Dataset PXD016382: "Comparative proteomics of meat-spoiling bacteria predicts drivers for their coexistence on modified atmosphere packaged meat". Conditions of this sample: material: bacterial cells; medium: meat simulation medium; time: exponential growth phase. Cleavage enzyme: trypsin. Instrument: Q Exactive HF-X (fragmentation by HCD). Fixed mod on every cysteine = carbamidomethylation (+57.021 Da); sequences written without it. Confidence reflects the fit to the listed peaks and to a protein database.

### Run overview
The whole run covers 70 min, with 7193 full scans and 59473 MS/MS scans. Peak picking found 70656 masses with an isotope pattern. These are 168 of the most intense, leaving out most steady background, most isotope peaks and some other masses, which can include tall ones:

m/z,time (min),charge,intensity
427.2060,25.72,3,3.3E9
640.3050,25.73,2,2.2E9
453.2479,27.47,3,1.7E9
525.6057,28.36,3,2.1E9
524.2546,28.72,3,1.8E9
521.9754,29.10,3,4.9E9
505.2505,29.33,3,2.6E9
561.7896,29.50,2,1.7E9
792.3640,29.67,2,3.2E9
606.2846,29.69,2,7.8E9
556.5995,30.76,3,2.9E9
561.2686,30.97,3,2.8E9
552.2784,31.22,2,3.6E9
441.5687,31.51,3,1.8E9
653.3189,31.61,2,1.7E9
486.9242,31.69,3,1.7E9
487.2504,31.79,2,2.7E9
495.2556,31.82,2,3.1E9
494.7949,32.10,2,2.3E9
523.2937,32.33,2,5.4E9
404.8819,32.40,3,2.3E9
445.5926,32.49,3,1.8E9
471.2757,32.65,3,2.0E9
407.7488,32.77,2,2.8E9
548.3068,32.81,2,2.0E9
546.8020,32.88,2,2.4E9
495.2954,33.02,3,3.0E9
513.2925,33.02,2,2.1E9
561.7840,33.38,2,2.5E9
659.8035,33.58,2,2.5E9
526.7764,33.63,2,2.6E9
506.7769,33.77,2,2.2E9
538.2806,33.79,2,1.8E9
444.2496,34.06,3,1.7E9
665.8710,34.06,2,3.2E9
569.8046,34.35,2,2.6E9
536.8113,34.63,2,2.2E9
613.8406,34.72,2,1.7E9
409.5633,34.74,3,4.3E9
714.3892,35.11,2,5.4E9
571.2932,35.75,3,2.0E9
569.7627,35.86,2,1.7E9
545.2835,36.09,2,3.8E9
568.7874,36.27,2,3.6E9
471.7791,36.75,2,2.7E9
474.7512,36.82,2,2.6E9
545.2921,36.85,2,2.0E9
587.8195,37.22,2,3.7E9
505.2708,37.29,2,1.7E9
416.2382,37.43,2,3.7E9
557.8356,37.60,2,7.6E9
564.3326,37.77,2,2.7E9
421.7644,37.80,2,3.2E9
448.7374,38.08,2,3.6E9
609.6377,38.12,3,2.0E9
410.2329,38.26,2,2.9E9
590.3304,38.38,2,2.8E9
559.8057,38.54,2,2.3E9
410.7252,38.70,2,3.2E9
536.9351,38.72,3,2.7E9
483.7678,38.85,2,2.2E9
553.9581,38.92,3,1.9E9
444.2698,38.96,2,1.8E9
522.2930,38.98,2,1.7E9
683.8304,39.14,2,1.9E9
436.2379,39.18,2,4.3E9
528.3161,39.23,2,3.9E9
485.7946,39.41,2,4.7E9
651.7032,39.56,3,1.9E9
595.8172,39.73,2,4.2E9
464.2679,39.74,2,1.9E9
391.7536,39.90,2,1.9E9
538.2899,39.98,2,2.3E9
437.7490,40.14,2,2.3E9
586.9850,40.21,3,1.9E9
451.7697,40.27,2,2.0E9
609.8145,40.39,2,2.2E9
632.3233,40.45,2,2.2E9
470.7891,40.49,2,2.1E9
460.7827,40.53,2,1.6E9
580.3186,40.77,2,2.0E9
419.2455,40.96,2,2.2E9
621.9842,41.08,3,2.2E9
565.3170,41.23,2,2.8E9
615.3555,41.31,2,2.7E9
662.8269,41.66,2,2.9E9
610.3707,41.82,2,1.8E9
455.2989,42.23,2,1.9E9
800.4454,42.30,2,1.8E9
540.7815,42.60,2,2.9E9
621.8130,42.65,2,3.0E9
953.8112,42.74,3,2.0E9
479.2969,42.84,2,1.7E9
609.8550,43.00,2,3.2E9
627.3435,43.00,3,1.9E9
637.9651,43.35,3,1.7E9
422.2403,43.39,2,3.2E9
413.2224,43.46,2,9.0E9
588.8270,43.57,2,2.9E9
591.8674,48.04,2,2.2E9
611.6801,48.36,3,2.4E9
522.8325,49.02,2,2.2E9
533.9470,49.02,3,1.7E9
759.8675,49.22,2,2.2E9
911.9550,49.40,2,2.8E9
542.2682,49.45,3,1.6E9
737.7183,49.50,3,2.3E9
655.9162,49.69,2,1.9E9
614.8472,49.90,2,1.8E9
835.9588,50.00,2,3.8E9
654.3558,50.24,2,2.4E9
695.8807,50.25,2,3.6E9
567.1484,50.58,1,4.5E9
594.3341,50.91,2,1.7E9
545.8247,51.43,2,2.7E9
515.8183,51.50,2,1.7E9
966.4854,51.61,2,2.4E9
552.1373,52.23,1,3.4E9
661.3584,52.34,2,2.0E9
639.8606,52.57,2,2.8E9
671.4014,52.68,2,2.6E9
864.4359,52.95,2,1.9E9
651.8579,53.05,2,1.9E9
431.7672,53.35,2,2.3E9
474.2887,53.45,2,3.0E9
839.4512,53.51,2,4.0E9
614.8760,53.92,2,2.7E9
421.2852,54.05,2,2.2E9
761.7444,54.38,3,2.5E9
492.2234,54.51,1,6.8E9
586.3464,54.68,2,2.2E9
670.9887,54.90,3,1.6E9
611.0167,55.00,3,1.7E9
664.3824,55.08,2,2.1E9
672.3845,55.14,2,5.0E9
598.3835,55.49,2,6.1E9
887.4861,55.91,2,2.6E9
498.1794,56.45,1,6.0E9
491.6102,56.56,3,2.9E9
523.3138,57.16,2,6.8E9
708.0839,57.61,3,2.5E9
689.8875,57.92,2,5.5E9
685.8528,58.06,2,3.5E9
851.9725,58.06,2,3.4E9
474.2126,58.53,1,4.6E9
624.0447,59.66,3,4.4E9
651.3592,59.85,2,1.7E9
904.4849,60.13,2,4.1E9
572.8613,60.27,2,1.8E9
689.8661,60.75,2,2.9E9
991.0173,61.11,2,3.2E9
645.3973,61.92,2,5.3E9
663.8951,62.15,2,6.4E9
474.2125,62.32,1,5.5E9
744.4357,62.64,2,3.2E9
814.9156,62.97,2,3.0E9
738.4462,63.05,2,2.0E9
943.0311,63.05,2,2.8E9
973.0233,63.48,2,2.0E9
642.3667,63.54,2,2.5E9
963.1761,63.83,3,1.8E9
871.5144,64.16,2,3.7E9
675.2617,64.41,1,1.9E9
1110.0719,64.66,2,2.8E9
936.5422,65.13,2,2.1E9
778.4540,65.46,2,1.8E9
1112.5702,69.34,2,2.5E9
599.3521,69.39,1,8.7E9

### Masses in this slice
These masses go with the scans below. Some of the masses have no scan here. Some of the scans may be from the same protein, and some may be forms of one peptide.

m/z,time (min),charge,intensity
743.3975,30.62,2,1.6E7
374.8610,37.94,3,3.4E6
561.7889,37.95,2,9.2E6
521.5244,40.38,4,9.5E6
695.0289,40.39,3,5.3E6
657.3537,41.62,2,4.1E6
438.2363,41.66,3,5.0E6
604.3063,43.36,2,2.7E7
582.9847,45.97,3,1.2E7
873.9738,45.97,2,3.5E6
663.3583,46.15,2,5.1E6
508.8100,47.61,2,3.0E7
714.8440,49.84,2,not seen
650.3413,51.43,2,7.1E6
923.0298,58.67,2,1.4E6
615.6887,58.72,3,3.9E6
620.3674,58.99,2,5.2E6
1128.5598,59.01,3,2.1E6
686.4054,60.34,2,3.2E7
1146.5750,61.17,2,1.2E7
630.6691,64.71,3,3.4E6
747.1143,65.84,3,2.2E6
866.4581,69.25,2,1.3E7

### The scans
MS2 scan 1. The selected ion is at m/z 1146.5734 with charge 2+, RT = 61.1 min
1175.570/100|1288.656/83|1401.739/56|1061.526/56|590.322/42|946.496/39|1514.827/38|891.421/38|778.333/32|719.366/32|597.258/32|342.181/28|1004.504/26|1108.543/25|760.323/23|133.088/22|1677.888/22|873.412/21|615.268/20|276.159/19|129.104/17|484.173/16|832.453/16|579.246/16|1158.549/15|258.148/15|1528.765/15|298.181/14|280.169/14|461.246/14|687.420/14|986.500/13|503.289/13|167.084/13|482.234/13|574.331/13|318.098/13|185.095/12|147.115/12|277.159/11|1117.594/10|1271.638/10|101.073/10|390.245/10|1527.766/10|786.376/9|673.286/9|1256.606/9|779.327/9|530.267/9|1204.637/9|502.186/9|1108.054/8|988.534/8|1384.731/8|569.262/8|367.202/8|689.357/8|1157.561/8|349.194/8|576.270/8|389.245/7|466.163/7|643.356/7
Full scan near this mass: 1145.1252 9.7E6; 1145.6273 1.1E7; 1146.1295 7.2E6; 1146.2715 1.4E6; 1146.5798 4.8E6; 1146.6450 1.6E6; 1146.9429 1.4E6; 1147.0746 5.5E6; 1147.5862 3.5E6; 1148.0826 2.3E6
Peptide: unidentified

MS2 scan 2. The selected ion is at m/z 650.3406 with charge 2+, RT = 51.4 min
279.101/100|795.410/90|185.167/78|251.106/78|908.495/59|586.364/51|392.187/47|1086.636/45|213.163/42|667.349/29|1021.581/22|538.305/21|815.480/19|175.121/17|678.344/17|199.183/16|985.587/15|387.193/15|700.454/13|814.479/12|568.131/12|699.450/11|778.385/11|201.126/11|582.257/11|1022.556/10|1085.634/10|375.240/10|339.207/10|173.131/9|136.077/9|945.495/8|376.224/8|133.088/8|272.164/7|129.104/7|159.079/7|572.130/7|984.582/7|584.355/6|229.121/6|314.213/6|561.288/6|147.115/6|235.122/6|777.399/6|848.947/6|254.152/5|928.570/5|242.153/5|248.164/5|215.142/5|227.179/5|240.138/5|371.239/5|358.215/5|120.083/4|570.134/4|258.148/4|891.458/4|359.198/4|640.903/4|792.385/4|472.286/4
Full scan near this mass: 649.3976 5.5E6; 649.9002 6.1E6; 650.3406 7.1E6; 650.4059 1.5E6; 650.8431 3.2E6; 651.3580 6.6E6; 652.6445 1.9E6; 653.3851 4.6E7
Peptide: DYLIQEYSLR
Assignment confidence: 99%
Labelled peaks: 136.077 imm(Y); 173.131 int(SL-CO); 175.121 y1; 199.183 int(LI-CO); 201.126 int(SL); 227.179 int(LI); 242.153 int(IQ); 251.106 a2; 279.101 b2; 358.215 y3-NH3; 375.240 y3; 392.187 b3; 538.305 y4; 667.349 y5; 777.399 y6-H2O; 778.385 y6-NH3; 795.410 y6; 908.495 y7; 1021.581 y8
Looks chimeric with: IVTGLDIPIQTK/2 at m/z 649.40, with 147.115 y1; 213.163 b2; 248.164 y2; 314.213 b3; 376.224 y3; 586.364 y5; 699.450 y6; 814.479 y7; 984.582 y9; 1085.634 y10

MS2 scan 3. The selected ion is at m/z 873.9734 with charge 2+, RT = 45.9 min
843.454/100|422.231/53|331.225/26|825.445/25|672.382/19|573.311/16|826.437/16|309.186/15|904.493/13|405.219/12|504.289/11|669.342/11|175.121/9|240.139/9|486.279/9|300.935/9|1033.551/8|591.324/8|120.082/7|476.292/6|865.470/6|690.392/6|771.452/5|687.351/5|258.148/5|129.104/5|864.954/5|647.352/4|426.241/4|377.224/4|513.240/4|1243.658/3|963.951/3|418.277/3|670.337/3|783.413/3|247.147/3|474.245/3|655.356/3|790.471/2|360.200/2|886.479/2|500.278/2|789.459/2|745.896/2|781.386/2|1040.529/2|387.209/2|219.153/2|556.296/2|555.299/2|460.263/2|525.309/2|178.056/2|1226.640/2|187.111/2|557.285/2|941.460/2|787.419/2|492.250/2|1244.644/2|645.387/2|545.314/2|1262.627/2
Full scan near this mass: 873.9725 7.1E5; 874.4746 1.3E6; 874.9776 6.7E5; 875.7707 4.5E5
Peptide: GTVFVSVVDPGVGSDRR
Assignment confidence: 99%
Labelled peaks: 120.082 imm(F); 175.121 y1; 187.111 int(VS); 219.153 int(VF-CO); 240.139 b3-H2O; 247.147 int(VF); 258.148 b3; 331.225 y2; 377.224 a4; 387.209 b4-H2O; 405.219 b4; 422.231 y8++; 476.292 a5; 486.279 b5-H2O; 504.289 b5; 513.240 int(PGVGSD); 573.311 b6-H2O; 591.324 b6; 672.382 b7-H2O; 690.392 b7; 771.452 b8-H2O; 789.459 b8; 825.445 y8-H2O; 843.454 y8; 886.479 b9-H2O; 904.493 b9; 941.460 y9-NH3; 1040.529 y10-NH3; 1226.640 y12-NH3; 1243.658 y12

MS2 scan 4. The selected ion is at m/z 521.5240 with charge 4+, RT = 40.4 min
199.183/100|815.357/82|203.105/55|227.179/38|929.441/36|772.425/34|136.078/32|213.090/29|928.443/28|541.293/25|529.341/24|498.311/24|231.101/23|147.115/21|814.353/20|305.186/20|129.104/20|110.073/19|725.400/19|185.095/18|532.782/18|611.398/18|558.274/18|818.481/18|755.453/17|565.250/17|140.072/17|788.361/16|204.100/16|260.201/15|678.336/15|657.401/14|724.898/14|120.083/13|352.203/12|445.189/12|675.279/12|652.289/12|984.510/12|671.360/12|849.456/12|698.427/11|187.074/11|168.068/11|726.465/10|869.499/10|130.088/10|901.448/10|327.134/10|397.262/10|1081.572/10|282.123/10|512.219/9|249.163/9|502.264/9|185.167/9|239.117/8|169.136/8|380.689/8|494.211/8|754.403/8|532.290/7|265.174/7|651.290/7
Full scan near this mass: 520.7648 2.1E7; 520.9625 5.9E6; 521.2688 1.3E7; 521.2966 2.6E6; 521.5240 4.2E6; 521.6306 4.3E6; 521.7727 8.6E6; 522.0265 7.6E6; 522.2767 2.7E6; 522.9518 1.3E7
Peptide: TESGHYIITPDNGSLTHIK
Assignment confidence: 99%
Labelled peaks: 110.073 imm(H); 129.104 y1-H2O; 130.088 y1-NH3; 136.078 imm(Y); 147.115 y1; 203.105 a2; 213.090 b2-H2O; 231.101 b2; 260.201 y2; 282.123 int(SGH); 327.134 int(PDN); 352.203 int(LTH); 397.262 y3; 445.189 int(SGHY); 494.211 b5-H2O; 498.311 y4; 512.219 b5; 532.290 y10-H2O++; 532.782 y10-NH3++; 541.293 y10++; 611.398 y5; 675.279 b6; 698.427 y6; 755.453 y7; 788.361 b7; 869.499 y8; 901.448 b8; 984.510 y9; 1081.572 y10

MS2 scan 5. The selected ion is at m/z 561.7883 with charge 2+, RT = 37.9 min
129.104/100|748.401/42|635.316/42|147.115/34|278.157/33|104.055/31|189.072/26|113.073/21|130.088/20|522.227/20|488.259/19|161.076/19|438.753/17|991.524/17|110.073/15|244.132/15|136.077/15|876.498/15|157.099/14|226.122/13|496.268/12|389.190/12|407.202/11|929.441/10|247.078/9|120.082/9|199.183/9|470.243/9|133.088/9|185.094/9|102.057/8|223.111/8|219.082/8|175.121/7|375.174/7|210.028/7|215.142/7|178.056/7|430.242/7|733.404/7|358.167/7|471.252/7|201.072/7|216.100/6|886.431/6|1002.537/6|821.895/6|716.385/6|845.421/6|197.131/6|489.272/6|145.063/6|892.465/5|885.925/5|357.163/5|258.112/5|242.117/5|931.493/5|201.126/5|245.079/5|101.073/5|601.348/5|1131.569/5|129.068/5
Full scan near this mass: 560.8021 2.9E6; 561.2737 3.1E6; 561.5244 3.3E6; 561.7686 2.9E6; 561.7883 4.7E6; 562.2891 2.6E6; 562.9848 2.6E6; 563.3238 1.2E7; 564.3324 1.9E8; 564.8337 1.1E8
Peptide: MDKLIDEMK
Assignment confidence: 99%
Labelled peaks: 102.057 imm(E); 104.055 imm(M); 129.104 y1-H2O; 130.088 y1-NH3; 147.115 y1; 219.082 a2; 244.132 int(DK); 245.079 int(DE); 247.078 b2; 278.157 y2; 357.163 b3-H2O; 358.167 int(IDE); 375.174 b3; 389.190 y3-H2O; 407.202 y3; 430.242 y7-NH3++; 438.753 y7++; 471.252 int(LIDE); 488.259 b4; 496.268 y8++; 522.227 y4; 601.348 b5; 635.316 y5; 748.401 y6; 845.421 b7; 876.498 y7; 991.524 y8

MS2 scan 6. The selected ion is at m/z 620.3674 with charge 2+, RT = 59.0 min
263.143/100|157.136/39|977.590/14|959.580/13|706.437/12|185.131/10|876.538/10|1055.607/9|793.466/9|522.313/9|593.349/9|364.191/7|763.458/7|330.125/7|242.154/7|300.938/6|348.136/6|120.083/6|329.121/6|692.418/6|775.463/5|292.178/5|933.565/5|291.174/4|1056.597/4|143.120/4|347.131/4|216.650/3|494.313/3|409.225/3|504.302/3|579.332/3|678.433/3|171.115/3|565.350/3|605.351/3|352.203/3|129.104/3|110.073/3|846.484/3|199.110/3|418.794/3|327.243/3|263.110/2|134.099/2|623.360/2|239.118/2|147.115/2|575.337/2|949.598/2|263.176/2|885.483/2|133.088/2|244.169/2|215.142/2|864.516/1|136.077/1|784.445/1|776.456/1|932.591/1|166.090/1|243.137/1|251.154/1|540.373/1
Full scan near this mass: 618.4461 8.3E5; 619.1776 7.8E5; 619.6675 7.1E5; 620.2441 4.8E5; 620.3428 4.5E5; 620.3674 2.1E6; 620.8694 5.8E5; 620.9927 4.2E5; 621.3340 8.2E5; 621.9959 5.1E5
Peptide: AIGITHIGLTPF
Assignment confidence: 99%
Labelled peaks: 110.073 imm(H); 120.083 imm(F); 143.120 int(IG-CO); 157.136 a2; 166.090 y1; 171.115 int(IG); 185.131 b2; 199.110 int(TP); 215.142 int(IT); 239.118 int(TH); 242.154 b3; 251.154 int(HI); 263.143 y2; 352.203 int(ITH); 364.191 y3; 409.225 int(GITH); 565.350 a6; 575.337 b6-H2O; 593.349 b6; 706.437 b7; 763.458 b8; 784.445 y7; 876.538 b9; 949.598 a10; 959.580 b10-H2O; 977.590 b10; 1055.607 y10

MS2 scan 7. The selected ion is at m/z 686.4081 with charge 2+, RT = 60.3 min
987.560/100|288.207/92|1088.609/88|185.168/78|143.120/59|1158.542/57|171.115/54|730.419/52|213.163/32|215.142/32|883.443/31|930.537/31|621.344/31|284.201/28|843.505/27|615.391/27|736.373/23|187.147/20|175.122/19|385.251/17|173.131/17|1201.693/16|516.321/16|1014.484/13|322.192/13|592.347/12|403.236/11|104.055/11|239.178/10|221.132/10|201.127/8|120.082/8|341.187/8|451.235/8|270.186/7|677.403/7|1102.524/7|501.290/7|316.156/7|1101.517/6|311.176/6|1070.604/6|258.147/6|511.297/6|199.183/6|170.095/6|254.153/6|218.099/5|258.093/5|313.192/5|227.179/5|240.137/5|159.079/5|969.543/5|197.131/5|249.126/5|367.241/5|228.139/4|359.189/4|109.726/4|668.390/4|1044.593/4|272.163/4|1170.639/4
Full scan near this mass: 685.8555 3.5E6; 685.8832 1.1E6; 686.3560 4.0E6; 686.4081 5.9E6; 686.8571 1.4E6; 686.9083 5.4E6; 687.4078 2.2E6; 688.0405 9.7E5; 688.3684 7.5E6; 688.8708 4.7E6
Peptide: GILTGSIDVLDIR
Assignment confidence: 99%
Labelled peaks: 143.120 a2; 159.079 int(TG); 171.115 b2; 173.131 int(SI-CO); 175.122 y1; 187.147 int(LT-CO); 197.131 int(LT-H2O); 199.183 int(IL-CO); 201.127 int(SI); 215.142 int(LT); 227.179 int(IL); 240.137 int(GSI-H2O); 254.153 int(LTG-H2O); 258.147 int(GSI); 272.163 int(LTG); 284.201 b3; 288.207 y2; 316.156 int(SID); 367.241 b4-H2O; 385.251 b4; 403.236 y3; 511.297 b6-H2O; 516.321 y4; 592.347 y11-H2O++; 615.391 y5; 677.403 parent-H2O++; 730.419 y6; 843.505 y7; 930.537 y8; 969.543 y9-H2O; 987.560 y9; 1070.604 y10-H2O; 1088.609 y10; 1201.693 y11
Looks chimeric with: VLGSMFDGIEFR/2 at m/z 685.85, with 213.163 b2; 270.186 b3; 322.192 y2; 451.235 y3; 621.344 y5; 736.373 y6; 883.443 y7; 1014.484 y8; 1101.517 y9; 1158.542 y10

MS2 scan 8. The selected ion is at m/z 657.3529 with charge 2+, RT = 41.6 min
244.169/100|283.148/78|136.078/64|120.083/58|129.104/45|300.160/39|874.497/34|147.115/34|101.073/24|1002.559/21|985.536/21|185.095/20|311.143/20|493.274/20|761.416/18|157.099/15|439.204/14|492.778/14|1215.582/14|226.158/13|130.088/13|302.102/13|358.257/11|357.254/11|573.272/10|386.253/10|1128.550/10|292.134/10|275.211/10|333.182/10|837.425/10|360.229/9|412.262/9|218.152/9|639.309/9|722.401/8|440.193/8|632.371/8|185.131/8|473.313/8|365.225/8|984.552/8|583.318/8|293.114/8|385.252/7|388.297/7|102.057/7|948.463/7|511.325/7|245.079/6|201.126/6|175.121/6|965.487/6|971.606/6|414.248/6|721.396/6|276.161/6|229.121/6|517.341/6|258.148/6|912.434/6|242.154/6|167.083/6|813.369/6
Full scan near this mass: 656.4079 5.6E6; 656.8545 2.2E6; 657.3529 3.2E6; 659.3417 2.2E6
Peptide: FYQLEDELKK with an M+1 precursor
Assignment confidence: 99%
Labelled peaks: 101.073 imm(Q); 102.057 imm(E); 120.083 imm(F); 129.104 y1-H2O; 130.088 y1-NH3; 136.078 imm(Y); 147.115 y1; 242.154 int(QL); 245.079 int(ED); 275.211 y2; 283.148 a2; 292.134 int(YQ); 311.143 b2; 388.297 y3; 439.204 b3; 492.778 y8-H2O++; 493.274 y8-NH3++; 517.341 y4; 583.318 y9++; 632.371 y5; 761.416 y6; 874.497 y7; 984.552 y8-H2O; 985.536 y8-NH3; 1002.559 y8

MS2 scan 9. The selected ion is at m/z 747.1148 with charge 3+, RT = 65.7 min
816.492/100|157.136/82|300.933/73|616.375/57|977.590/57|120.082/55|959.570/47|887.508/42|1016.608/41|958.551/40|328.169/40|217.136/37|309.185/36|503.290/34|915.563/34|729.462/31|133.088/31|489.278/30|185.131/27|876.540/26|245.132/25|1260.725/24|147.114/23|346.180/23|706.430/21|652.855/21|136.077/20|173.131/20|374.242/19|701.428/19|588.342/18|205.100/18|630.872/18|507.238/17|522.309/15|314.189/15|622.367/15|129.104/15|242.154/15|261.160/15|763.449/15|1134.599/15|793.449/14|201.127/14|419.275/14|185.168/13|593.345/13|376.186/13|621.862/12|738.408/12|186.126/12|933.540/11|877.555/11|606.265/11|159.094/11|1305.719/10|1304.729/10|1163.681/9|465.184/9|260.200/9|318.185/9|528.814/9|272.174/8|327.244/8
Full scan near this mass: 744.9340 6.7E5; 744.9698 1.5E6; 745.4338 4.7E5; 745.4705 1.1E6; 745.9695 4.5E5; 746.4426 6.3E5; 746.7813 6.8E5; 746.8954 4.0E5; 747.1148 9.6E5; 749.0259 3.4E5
Peptide: AIGITHIGLTPFTVSLIENLK with an M+2 precursor
Assignment confidence: 99%
Labelled peaks: 120.082 imm(F); 129.104 y1-H2O; 147.114 y1; 157.136 a2; 173.131 int(TV-CO); 185.131 b2; 201.127 int(TV); 217.136 int(PF-CO); 242.154 b3; 245.132 int(PF); 260.200 y2; 328.169 int(TPF-H2O); 346.180 int(TPF); 374.242 y3; 503.290 y4; 528.814 b11-H2O++; 593.345 b6; 616.375 y5; 621.862 y11-H2O++; 622.367 y11-NH3++; 630.872 y11++; 706.430 b7; 729.462 y6; 763.449 b8; 816.492 y7; 876.540 b9; 915.563 y8; 933.540 y17-NH3++; 959.570 b10-H2O; 977.590 b10; 1016.608 y9; 1163.681 y10; 1260.725 y11

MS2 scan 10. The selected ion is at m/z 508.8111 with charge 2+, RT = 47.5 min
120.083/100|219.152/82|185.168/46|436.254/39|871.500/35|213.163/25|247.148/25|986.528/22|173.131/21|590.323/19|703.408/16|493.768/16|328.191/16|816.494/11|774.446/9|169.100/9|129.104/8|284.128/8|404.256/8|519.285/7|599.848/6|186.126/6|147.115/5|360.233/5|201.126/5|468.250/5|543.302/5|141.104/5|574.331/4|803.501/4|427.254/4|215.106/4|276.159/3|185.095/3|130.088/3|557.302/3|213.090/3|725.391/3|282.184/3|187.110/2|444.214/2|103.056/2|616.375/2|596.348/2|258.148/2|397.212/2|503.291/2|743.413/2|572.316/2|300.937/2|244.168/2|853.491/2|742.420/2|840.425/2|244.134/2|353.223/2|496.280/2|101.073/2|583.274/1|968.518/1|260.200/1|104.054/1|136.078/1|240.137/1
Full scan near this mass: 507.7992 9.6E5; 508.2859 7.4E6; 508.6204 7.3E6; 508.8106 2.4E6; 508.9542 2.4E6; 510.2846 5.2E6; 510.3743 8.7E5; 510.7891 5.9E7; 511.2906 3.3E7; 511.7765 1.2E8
Peptide: TVSLIENLK
Assignment confidence: 60%
Other possibilities: TVLSIENLK - 5%; another sequence or form - 35%
Labelled peaks under the best match: 129.104 y1-H2O; 130.088 y1-NH3; 147.115 y1; 173.131 a2; 201.126 b2; 260.200 y2; 503.291 y4; 616.375 y5; 816.494 y7

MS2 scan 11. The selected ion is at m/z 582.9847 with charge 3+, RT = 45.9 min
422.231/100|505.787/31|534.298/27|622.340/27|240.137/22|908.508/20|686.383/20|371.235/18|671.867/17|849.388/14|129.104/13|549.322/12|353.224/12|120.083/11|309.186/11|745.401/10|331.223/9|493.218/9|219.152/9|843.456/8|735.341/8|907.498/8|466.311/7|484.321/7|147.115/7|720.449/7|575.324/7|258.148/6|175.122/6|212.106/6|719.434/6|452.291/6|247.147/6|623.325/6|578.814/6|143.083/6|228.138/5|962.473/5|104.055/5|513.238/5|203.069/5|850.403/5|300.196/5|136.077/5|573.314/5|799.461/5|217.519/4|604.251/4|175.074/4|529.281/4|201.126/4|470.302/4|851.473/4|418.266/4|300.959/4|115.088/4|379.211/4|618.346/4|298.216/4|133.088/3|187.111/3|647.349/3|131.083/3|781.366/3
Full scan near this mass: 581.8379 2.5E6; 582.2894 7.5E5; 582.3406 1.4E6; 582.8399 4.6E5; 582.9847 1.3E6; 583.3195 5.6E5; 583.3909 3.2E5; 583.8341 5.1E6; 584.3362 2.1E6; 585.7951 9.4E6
The same neutral mass as scan 3, at another charge and at about the same time. The peaks in common include that scan's b3, y1, y2, y8 and y8++.
Peptide: GTVFVSVVDPGVGSDRR
Assignment confidence: 90%
Labelled peaks: 120.083 imm(F); 131.083 a2; 175.122 y1; 240.137 b3-H2O; 258.148 b3; 331.223 y2; 422.231 y8++; 513.238 int(PGVGSD); 529.281 y10++; 573.314 b6-H2O; 578.814 y11++; 671.867 y13++; 745.401 y14++; 843.456 y8

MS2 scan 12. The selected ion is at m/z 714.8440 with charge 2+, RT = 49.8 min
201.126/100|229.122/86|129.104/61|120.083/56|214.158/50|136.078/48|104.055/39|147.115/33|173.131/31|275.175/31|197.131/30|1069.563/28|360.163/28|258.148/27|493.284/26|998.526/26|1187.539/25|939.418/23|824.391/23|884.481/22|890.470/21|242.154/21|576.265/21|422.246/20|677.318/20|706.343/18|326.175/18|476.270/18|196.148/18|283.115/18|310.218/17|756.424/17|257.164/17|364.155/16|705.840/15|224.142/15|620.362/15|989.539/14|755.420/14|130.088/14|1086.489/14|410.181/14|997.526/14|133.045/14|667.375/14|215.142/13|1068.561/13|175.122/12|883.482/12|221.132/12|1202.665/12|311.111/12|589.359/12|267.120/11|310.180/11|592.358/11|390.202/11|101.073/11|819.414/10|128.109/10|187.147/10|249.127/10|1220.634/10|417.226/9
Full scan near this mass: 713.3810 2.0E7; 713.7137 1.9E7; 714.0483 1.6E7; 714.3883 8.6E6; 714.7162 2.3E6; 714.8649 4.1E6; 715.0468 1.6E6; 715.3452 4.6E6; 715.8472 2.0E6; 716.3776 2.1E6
Peptide: QLTFDFTGEDQK
Assignment confidence: 99%
Labelled peaks: 101.073 a1; 120.083 imm(F); 129.104 y1-H2O; 130.088 y1-NH3; 147.115 y1; 214.158 a2; 224.142 b2-H2O; 242.154 b2; 257.164 y2-H2O; 258.148 y2-NH3; 275.175 y2; 326.175 b3-NH3; 364.155 int(TFD); 390.202 y3; 576.265 y5; 677.318 y6; 705.840 parent-H2O++; 706.343 parent-H2O++ iso1; 824.391 y7; 939.418 y8; 1086.489 y9; 1187.539 y10

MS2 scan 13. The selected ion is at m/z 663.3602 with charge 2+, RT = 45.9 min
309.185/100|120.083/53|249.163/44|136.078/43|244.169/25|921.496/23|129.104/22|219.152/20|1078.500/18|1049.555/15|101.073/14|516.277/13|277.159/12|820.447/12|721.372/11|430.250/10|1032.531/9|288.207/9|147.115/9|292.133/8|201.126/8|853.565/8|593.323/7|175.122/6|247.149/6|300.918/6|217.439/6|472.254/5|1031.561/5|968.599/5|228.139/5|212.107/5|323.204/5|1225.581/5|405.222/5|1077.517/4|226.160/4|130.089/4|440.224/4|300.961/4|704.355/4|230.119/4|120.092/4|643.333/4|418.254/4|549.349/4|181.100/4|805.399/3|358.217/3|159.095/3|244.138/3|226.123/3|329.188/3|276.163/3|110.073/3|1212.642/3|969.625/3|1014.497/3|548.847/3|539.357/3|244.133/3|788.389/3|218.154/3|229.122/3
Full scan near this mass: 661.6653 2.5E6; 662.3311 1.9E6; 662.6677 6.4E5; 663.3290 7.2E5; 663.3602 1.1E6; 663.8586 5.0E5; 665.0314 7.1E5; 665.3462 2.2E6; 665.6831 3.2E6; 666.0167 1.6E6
Peptide: LYQTVQYWPK
Assignment confidence: 99%
Labelled peaks: 101.073 imm(Q); 129.104 y1-H2O; 130.089 y1-NH3; 136.078 imm(Y); 147.115 y1; 159.095 imm(W); 226.160 y2-H2O; 244.169 y2; 249.163 a2; 277.159 b2; 329.188 int(QTV); 405.222 b3; 430.250 y3; 516.277 y8-H2O++; 704.355 y5-NH3; 721.372 y5; 820.447 y6; 921.496 y7; 1032.531 y8-NH3; 1049.555 y8

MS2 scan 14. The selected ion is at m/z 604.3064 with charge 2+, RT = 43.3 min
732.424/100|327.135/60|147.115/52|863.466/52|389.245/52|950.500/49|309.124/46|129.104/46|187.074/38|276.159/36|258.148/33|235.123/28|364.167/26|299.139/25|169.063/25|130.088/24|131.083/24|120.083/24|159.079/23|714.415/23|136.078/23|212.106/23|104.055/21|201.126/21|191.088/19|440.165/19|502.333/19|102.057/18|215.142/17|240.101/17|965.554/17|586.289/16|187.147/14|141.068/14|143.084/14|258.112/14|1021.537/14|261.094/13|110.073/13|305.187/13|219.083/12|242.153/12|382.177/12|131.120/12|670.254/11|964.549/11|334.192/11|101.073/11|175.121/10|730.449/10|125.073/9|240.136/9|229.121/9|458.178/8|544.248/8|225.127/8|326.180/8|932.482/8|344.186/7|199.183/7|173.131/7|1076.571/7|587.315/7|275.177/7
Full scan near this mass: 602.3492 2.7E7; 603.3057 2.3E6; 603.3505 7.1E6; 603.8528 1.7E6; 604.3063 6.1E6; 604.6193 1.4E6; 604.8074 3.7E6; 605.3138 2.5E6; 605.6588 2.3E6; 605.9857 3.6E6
Peptide: EGASMETILEK
Assignment confidence: 99%
Labelled peaks: 102.057 a1; 104.055 imm(M); 129.104 y1-H2O; 130.088 y1-NH3; 147.115 y1; 159.079 a2; 169.063 b2-H2O; 187.074 b2; 187.147 int(TI-CO); 191.088 int(SM-CO); 215.142 int(TI); 219.083 int(SM); 240.101 b3-H2O; 258.112 b3; 258.148 y2-H2O; 261.094 int(ME); 276.159 y2; 327.135 b4-H2O; 344.186 int(ETI); 389.245 y3; 458.178 b5-H2O; 502.333 y4; 714.415 y6-H2O; 732.424 y6; 863.466 y7; 932.482 y8-H2O; 950.500 y8; 1021.537 y9

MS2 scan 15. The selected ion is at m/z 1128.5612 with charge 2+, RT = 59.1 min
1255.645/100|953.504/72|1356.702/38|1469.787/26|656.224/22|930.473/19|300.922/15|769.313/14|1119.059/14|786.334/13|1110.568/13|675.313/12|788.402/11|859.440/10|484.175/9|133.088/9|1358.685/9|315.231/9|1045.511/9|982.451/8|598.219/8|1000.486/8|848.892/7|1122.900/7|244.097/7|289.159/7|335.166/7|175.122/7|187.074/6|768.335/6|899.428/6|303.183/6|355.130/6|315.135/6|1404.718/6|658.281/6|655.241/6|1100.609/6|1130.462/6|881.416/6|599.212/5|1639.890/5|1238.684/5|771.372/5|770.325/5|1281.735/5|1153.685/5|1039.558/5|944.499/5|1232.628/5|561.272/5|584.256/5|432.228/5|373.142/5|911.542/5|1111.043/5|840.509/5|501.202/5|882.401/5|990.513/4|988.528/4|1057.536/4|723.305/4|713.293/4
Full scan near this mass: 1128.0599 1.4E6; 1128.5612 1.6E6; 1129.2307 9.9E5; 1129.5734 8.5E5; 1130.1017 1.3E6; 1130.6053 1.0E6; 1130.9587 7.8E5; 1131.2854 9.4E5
Peptide: QDAGEDGLLTPLDAALNEEQR with an M+1 precursor
Assignment confidence: 99%
Labelled peaks: 175.122 y1; 187.074 int(DA); 244.097 b2; 303.183 y2; 315.135 b3; 355.130 b4-NH3; 373.142 int(NEE); 432.228 y3; 484.175 b5-NH3; 501.202 b5; 561.272 y4; 598.219 b6-H2O; 655.241 b7-H2O; 656.224 b7-NH3; 675.313 y5; 768.335 b8-H2O; 769.313 b8-NH3; 771.372 y6-NH3; 786.334 b8; 788.402 y6; 859.440 y7; 881.416 b9-H2O; 882.401 b9-NH3; 899.428 b9; 930.473 y8; 1045.511 y9; 1119.059 parent-H2O++; 1255.645 y11; 1356.702 y12; 1469.787 y13; 1639.890 y15

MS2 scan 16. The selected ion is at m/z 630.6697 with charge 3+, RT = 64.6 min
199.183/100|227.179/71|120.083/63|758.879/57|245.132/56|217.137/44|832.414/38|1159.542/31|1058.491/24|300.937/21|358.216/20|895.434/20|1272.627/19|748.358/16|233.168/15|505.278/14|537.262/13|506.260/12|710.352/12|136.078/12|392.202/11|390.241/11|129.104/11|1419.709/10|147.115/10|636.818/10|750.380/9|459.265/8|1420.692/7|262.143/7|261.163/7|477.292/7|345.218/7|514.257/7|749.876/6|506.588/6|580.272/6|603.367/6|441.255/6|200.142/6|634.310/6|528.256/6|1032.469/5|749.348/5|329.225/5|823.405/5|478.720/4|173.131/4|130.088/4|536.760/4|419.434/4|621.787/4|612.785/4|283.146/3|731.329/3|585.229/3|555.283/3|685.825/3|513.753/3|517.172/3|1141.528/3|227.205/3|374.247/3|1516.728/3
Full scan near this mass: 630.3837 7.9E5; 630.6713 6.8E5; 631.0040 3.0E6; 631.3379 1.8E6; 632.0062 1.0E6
Peptide: ILFPFLTYFNEDKDK
Assignment confidence: 99%
Labelled peaks: 120.083 imm(F); 129.104 y1-H2O; 130.088 y1-NH3; 136.078 imm(Y); 147.115 y1; 199.183 a2; 217.137 int(FP-CO); 227.179 b2; 233.168 int(LF-CO); 245.132 int(FP); 261.163 int(LF); 262.143 y2; 358.216 int(LFP); 374.247 b3; 390.241 y3; 392.202 int(FPF); 459.265 int(PFLT); 580.272 y9++; 634.310 y5; 636.818 y10++; 710.352 y11++; 731.329 y6-NH3; 748.358 y6; 749.876 y12-H2O++; 750.380 y12-H2O++ iso1; 758.879 y12++; 823.405 y13-H2O++; 832.414 y13++; 895.434 y7; 1058.491 y8; 1141.528 y9-H2O; 1159.542 y9; 1272.627 y10; 1419.709 y11

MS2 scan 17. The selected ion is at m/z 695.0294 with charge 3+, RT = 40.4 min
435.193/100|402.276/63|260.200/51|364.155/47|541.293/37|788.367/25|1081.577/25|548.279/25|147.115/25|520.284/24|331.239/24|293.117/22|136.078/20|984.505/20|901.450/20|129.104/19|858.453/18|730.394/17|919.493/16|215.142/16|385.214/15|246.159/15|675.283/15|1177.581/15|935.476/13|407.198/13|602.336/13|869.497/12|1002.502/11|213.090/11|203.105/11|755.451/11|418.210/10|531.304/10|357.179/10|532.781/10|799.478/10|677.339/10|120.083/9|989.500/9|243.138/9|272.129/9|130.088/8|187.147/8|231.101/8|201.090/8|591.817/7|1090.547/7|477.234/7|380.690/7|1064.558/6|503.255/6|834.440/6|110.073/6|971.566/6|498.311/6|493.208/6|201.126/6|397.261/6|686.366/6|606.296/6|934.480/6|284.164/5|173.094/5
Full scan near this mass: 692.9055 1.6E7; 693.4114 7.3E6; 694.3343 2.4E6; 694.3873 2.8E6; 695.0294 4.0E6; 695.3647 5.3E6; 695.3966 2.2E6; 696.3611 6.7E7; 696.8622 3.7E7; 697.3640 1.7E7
The same neutral mass as scan 4, at another charge and at about the same time. Recurring here: scan 4's y1, y2, y3, y4, y7, y8, y10 and y10++.
Peptide: TESGHYIITPDNGSLTHIK
Assignment confidence: 99%
Labelled peaks: 110.073 imm(H); 129.104 y1-H2O; 130.088 y1-NH3; 136.078 imm(Y); 147.115 y1; 203.105 a2; 213.090 b2-H2O; 231.101 b2; 260.200 y2; 397.261 y3; 498.311 y4; 532.781 y10-NH3++; 541.293 y10++; 591.817 y11++; 675.283 b6; 755.451 y7; 788.367 b7; 869.497 y8; 901.450 b8; 1002.502 b9; 1064.558 y10-NH3; 1081.577 y10

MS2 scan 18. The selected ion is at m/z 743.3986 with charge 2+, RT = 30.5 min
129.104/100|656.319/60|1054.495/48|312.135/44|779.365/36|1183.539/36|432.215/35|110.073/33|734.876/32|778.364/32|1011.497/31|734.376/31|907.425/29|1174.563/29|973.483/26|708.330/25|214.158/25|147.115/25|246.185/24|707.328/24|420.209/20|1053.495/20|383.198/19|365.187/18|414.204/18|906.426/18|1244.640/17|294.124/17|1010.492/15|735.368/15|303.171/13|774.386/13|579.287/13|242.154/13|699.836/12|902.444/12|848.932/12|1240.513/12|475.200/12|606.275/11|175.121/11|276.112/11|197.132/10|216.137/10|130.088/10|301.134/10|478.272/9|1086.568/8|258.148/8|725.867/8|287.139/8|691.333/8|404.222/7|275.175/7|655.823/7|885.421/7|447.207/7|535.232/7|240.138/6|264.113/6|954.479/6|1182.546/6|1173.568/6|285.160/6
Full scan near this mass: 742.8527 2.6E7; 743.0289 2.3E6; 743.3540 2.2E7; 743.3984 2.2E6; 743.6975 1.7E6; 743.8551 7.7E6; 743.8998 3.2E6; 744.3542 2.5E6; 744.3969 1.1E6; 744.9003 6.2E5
Peptide: QLGTLAQNQQEQK
Assignment confidence: 99%
Labelled peaks: 129.104 y1-H2O; 130.088 y1-NH3; 147.115 y1; 214.158 a2; 242.154 b2; 258.148 y2-NH3; 275.175 y2; 383.198 b4-NH3; 404.222 y3; 734.876 parent-NH3++; 774.386 y6; 885.421 y7-NH3; 902.444 y7; 973.483 y8; 1086.568 y9; 1244.640 y11
Looks chimeric with: SSKEFQATADNMR/2 at m/z 742.85, with 175.121 y1; 303.171 b3; 420.209 y3; 432.215 b4; 579.287 b5; 606.275 y5; 707.328 y6; 778.364 y7; 906.426 y8; 1053.495 y9

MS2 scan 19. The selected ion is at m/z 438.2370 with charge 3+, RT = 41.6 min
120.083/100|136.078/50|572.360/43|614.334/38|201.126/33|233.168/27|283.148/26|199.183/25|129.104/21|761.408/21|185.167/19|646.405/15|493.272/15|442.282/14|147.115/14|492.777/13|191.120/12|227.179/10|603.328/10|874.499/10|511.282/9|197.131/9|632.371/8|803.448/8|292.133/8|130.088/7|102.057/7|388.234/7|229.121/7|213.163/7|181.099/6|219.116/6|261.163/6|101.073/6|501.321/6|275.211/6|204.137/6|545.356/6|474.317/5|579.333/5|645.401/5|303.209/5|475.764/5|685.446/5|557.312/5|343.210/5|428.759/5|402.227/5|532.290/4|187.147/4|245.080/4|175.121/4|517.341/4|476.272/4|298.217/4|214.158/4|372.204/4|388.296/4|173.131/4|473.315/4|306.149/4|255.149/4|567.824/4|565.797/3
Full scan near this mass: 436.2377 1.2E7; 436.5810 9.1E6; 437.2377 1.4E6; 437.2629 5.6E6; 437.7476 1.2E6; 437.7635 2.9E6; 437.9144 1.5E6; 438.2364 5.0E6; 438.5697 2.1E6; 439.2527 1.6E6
Peptide: FYQLEDELKK
Assignment confidence: 99%
Labelled peaks: 101.073 imm(Q); 102.057 imm(E); 120.083 imm(F); 129.104 y1-H2O; 130.088 y1-NH3; 136.078 imm(Y); 147.115 y1; 275.211 y2; 283.148 a2; 372.204 y6-H2O++; 388.296 y3; 492.777 y8-H2O++; 493.272 y8-NH3++; 517.341 y4; 632.371 y5; 761.408 y6; 874.499 y7
Looks chimeric with: LFGDVAPR/2 at m/z 437.75, with 175.121 y1; 261.163 b2; 343.210 y3; 442.282 y4; 557.312 y5; 614.334 y6

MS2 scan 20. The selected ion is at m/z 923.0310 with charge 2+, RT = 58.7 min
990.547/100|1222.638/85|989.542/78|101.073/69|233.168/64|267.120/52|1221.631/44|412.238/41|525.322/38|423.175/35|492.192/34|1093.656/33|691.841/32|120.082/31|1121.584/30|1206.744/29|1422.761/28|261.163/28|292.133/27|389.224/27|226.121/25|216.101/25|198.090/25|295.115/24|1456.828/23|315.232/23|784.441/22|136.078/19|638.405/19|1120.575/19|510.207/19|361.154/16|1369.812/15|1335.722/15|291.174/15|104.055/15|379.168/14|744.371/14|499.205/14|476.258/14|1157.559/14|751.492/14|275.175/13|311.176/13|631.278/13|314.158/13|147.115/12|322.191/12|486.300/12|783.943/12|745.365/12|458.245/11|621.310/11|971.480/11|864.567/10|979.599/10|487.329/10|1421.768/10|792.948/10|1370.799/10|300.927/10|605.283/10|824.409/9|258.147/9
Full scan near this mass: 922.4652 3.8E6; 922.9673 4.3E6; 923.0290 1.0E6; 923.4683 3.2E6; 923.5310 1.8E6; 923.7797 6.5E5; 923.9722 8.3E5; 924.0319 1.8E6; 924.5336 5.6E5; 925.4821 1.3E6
Peptide: FIQSYINDLLILHQK
Assignment confidence: 99%
Labelled peaks: 101.073 imm(Q); 120.082 imm(F); 136.078 imm(Y); 147.115 y1; 233.168 a2; 258.147 y2-NH3; 261.163 b2; 275.175 y2; 361.154 int(QSY-H2O); 379.168 int(QSY); 389.224 b3; 412.238 y3; 458.245 b4-H2O; 476.258 b4; 525.322 y4; 621.310 b5-H2O; 638.405 y5; 751.492 y6; 783.943 y13-H2O++; 784.441 y13-NH3++; 792.948 y13++; 864.567 y7; 979.599 y8; 1093.656 y9; 1206.744 y10; 1369.812 y11; 1456.828 y12

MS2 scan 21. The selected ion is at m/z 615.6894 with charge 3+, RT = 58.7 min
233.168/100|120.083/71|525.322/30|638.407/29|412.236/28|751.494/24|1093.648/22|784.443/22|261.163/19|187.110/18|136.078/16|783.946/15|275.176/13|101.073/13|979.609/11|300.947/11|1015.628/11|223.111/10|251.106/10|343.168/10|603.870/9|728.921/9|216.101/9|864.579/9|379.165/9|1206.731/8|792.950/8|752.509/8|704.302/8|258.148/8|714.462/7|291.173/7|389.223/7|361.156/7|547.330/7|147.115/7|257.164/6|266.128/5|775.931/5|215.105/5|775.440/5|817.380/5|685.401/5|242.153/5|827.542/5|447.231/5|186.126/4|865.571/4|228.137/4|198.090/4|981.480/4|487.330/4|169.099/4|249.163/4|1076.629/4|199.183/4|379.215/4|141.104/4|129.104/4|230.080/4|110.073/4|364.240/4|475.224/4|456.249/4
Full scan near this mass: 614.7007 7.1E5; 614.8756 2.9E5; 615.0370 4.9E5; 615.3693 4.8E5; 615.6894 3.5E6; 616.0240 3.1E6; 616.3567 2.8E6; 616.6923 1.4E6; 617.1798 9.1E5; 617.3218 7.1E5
Same neutral mass as scan 20, in a different charge state and at about the same time. Shared peaks include that scan's y4, y5, y6, y7, y8, y9, y10 and y13++.
Peptide: FIQSYINDLLILHQK
Assignment confidence: 99%
Labelled peaks: 101.073 imm(Q); 110.073 imm(H); 120.083 imm(F); 129.104 y1-H2O; 136.078 imm(Y); 147.115 y1; 198.090 int(QS-H2O); 216.101 int(QS); 223.111 int(SY-CO); 228.137 int(IN); 230.080 int(ND); 233.168 a2; 242.153 int(IQ); 251.106 int(SY); 257.164 y2-H2O; 258.148 y2-NH3; 261.163 b2; 266.128 int(HQ); 275.176 y2; 343.168 int(IND); 361.156 int(QSY-H2O); 364.240 int(ILH); 379.165 int(QSY); 379.215 int(LHQ); 389.223 b3; 412.236 y3; 456.249 int(INDL); 525.322 y4; 547.330 y9++; 603.870 y10++; 638.407 y5; 685.401 y11++; 728.921 y12++; 751.494 y6; 783.946 y13-H2O++; 784.443 y13-NH3++; 792.950 y13++; 864.579 y7; 979.609 y8; 981.480 b8; 1076.629 y9-NH3; 1093.648 y9; 1206.731 y10

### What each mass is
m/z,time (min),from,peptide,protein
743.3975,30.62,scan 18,QLGTLAQNQQEQK,histidine kinase (A0A2R7ZZ88)
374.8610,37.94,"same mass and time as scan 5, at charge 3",MDKLIDEMK,Fatty acid-binding protein DegV (A0A7Z8CX10)
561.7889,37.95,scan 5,MDKLIDEMK,Fatty acid-binding protein DegV (A0A7Z8CX10)
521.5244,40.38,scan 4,TESGHYIITPDNGSLTHIK,S-adenosyl-l-methionine hydroxide adenosyltransferase family protein (A0AAW8R5H7)
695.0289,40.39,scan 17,TESGHYIITPDNGSLTHIK,S-adenosyl-l-methionine hydroxide adenosyltransferase family protein (A0AAW8R5H7)
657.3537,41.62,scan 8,FYQLEDELKK with an M+1 precursor,histidine kinase (A0A2R7ZZ88)
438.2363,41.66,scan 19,FYQLEDELKK,histidine kinase (A0A2R7ZZ88)
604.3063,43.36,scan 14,EGASMETILEK,Fatty acid-binding protein DegV (A0A7Z8CX10)
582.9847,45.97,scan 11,GTVFVSVVDPGVGSDRR,S-adenosyl-l-methionine hydroxide adenosyltransferase family protein (A0AAW8R5H7)
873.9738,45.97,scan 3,GTVFVSVVDPGVGSDRR,S-adenosyl-l-methionine hydroxide adenosyltransferase family protein (A0AAW8R5H7)
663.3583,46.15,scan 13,LYQTVQYWPK,S-adenosyl-l-methionine hydroxide adenosyltransferase family protein (A0AAW8R5H7)
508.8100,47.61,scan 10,TVSLIENLK (uncertain),"Fatty acid-binding protein DegV (A0A7Z8CX10), if the peptide is right"
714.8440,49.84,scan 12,QLTFDFTGEDQK,histidine kinase (A0A2R7ZZ88)
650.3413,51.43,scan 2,DYLIQEYSLR,histidine kinase (A0A2R7ZZ88)
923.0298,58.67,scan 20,FIQSYINDLLILHQK,histidine kinase (A0A2R7ZZ88)
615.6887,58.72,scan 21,FIQSYINDLLILHQK,histidine kinase (A0A2R7ZZ88)
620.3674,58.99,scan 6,AIGITHIGLTPF,Fatty acid-binding protein DegV (A0A7Z8CX10)
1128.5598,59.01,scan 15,QDAGEDGLLTPLDAALNEEQR with an M+1 precursor,histidine kinase (A0A2R7ZZ88)
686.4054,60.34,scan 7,GILTGSIDVLDIR,S-adenosyl-l-methionine hydroxide adenosyltransferase family protein (A0AAW8R5H7)
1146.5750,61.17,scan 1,no label,-
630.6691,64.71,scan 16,ILFPFLTYFNEDKDK,histidine kinase (A0A2R7ZZ88)
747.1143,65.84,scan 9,AIGITHIGLTPFTVSLIENLK with an M+2 precursor,Fatty acid-binding protein DegV (A0A7Z8CX10)
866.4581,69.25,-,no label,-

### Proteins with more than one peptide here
- Scans 2, 8, 12, 15, 16, 18, 19, 20 and 21: 7 peptides of histidine kinase (CKN69_08245, A0A2R7ZZ88). These scans cover residues 74-122, 155-164, 184-193, 211-222 and 332-346 of its 349 residues.
- Scans 3, 4, 7, 11, 13 and 17: 4 peptides of S-adenosyl-l-methionine hydroxide adenosyltransferase family protein (MX635_01130, A0AAW8R5H7). These scans cover residues 53-79, 85-103 and 175-187 of its 285 residues.
- Scans 5, 6, 9 and 14: 4 peptides of Fatty acid-binding protein DegV (CKN69_09495, A0A7Z8CX10). These scans cover residues 136-146, 212-220 and 227-247 of its 280 residues. Scan 10 may belong here too.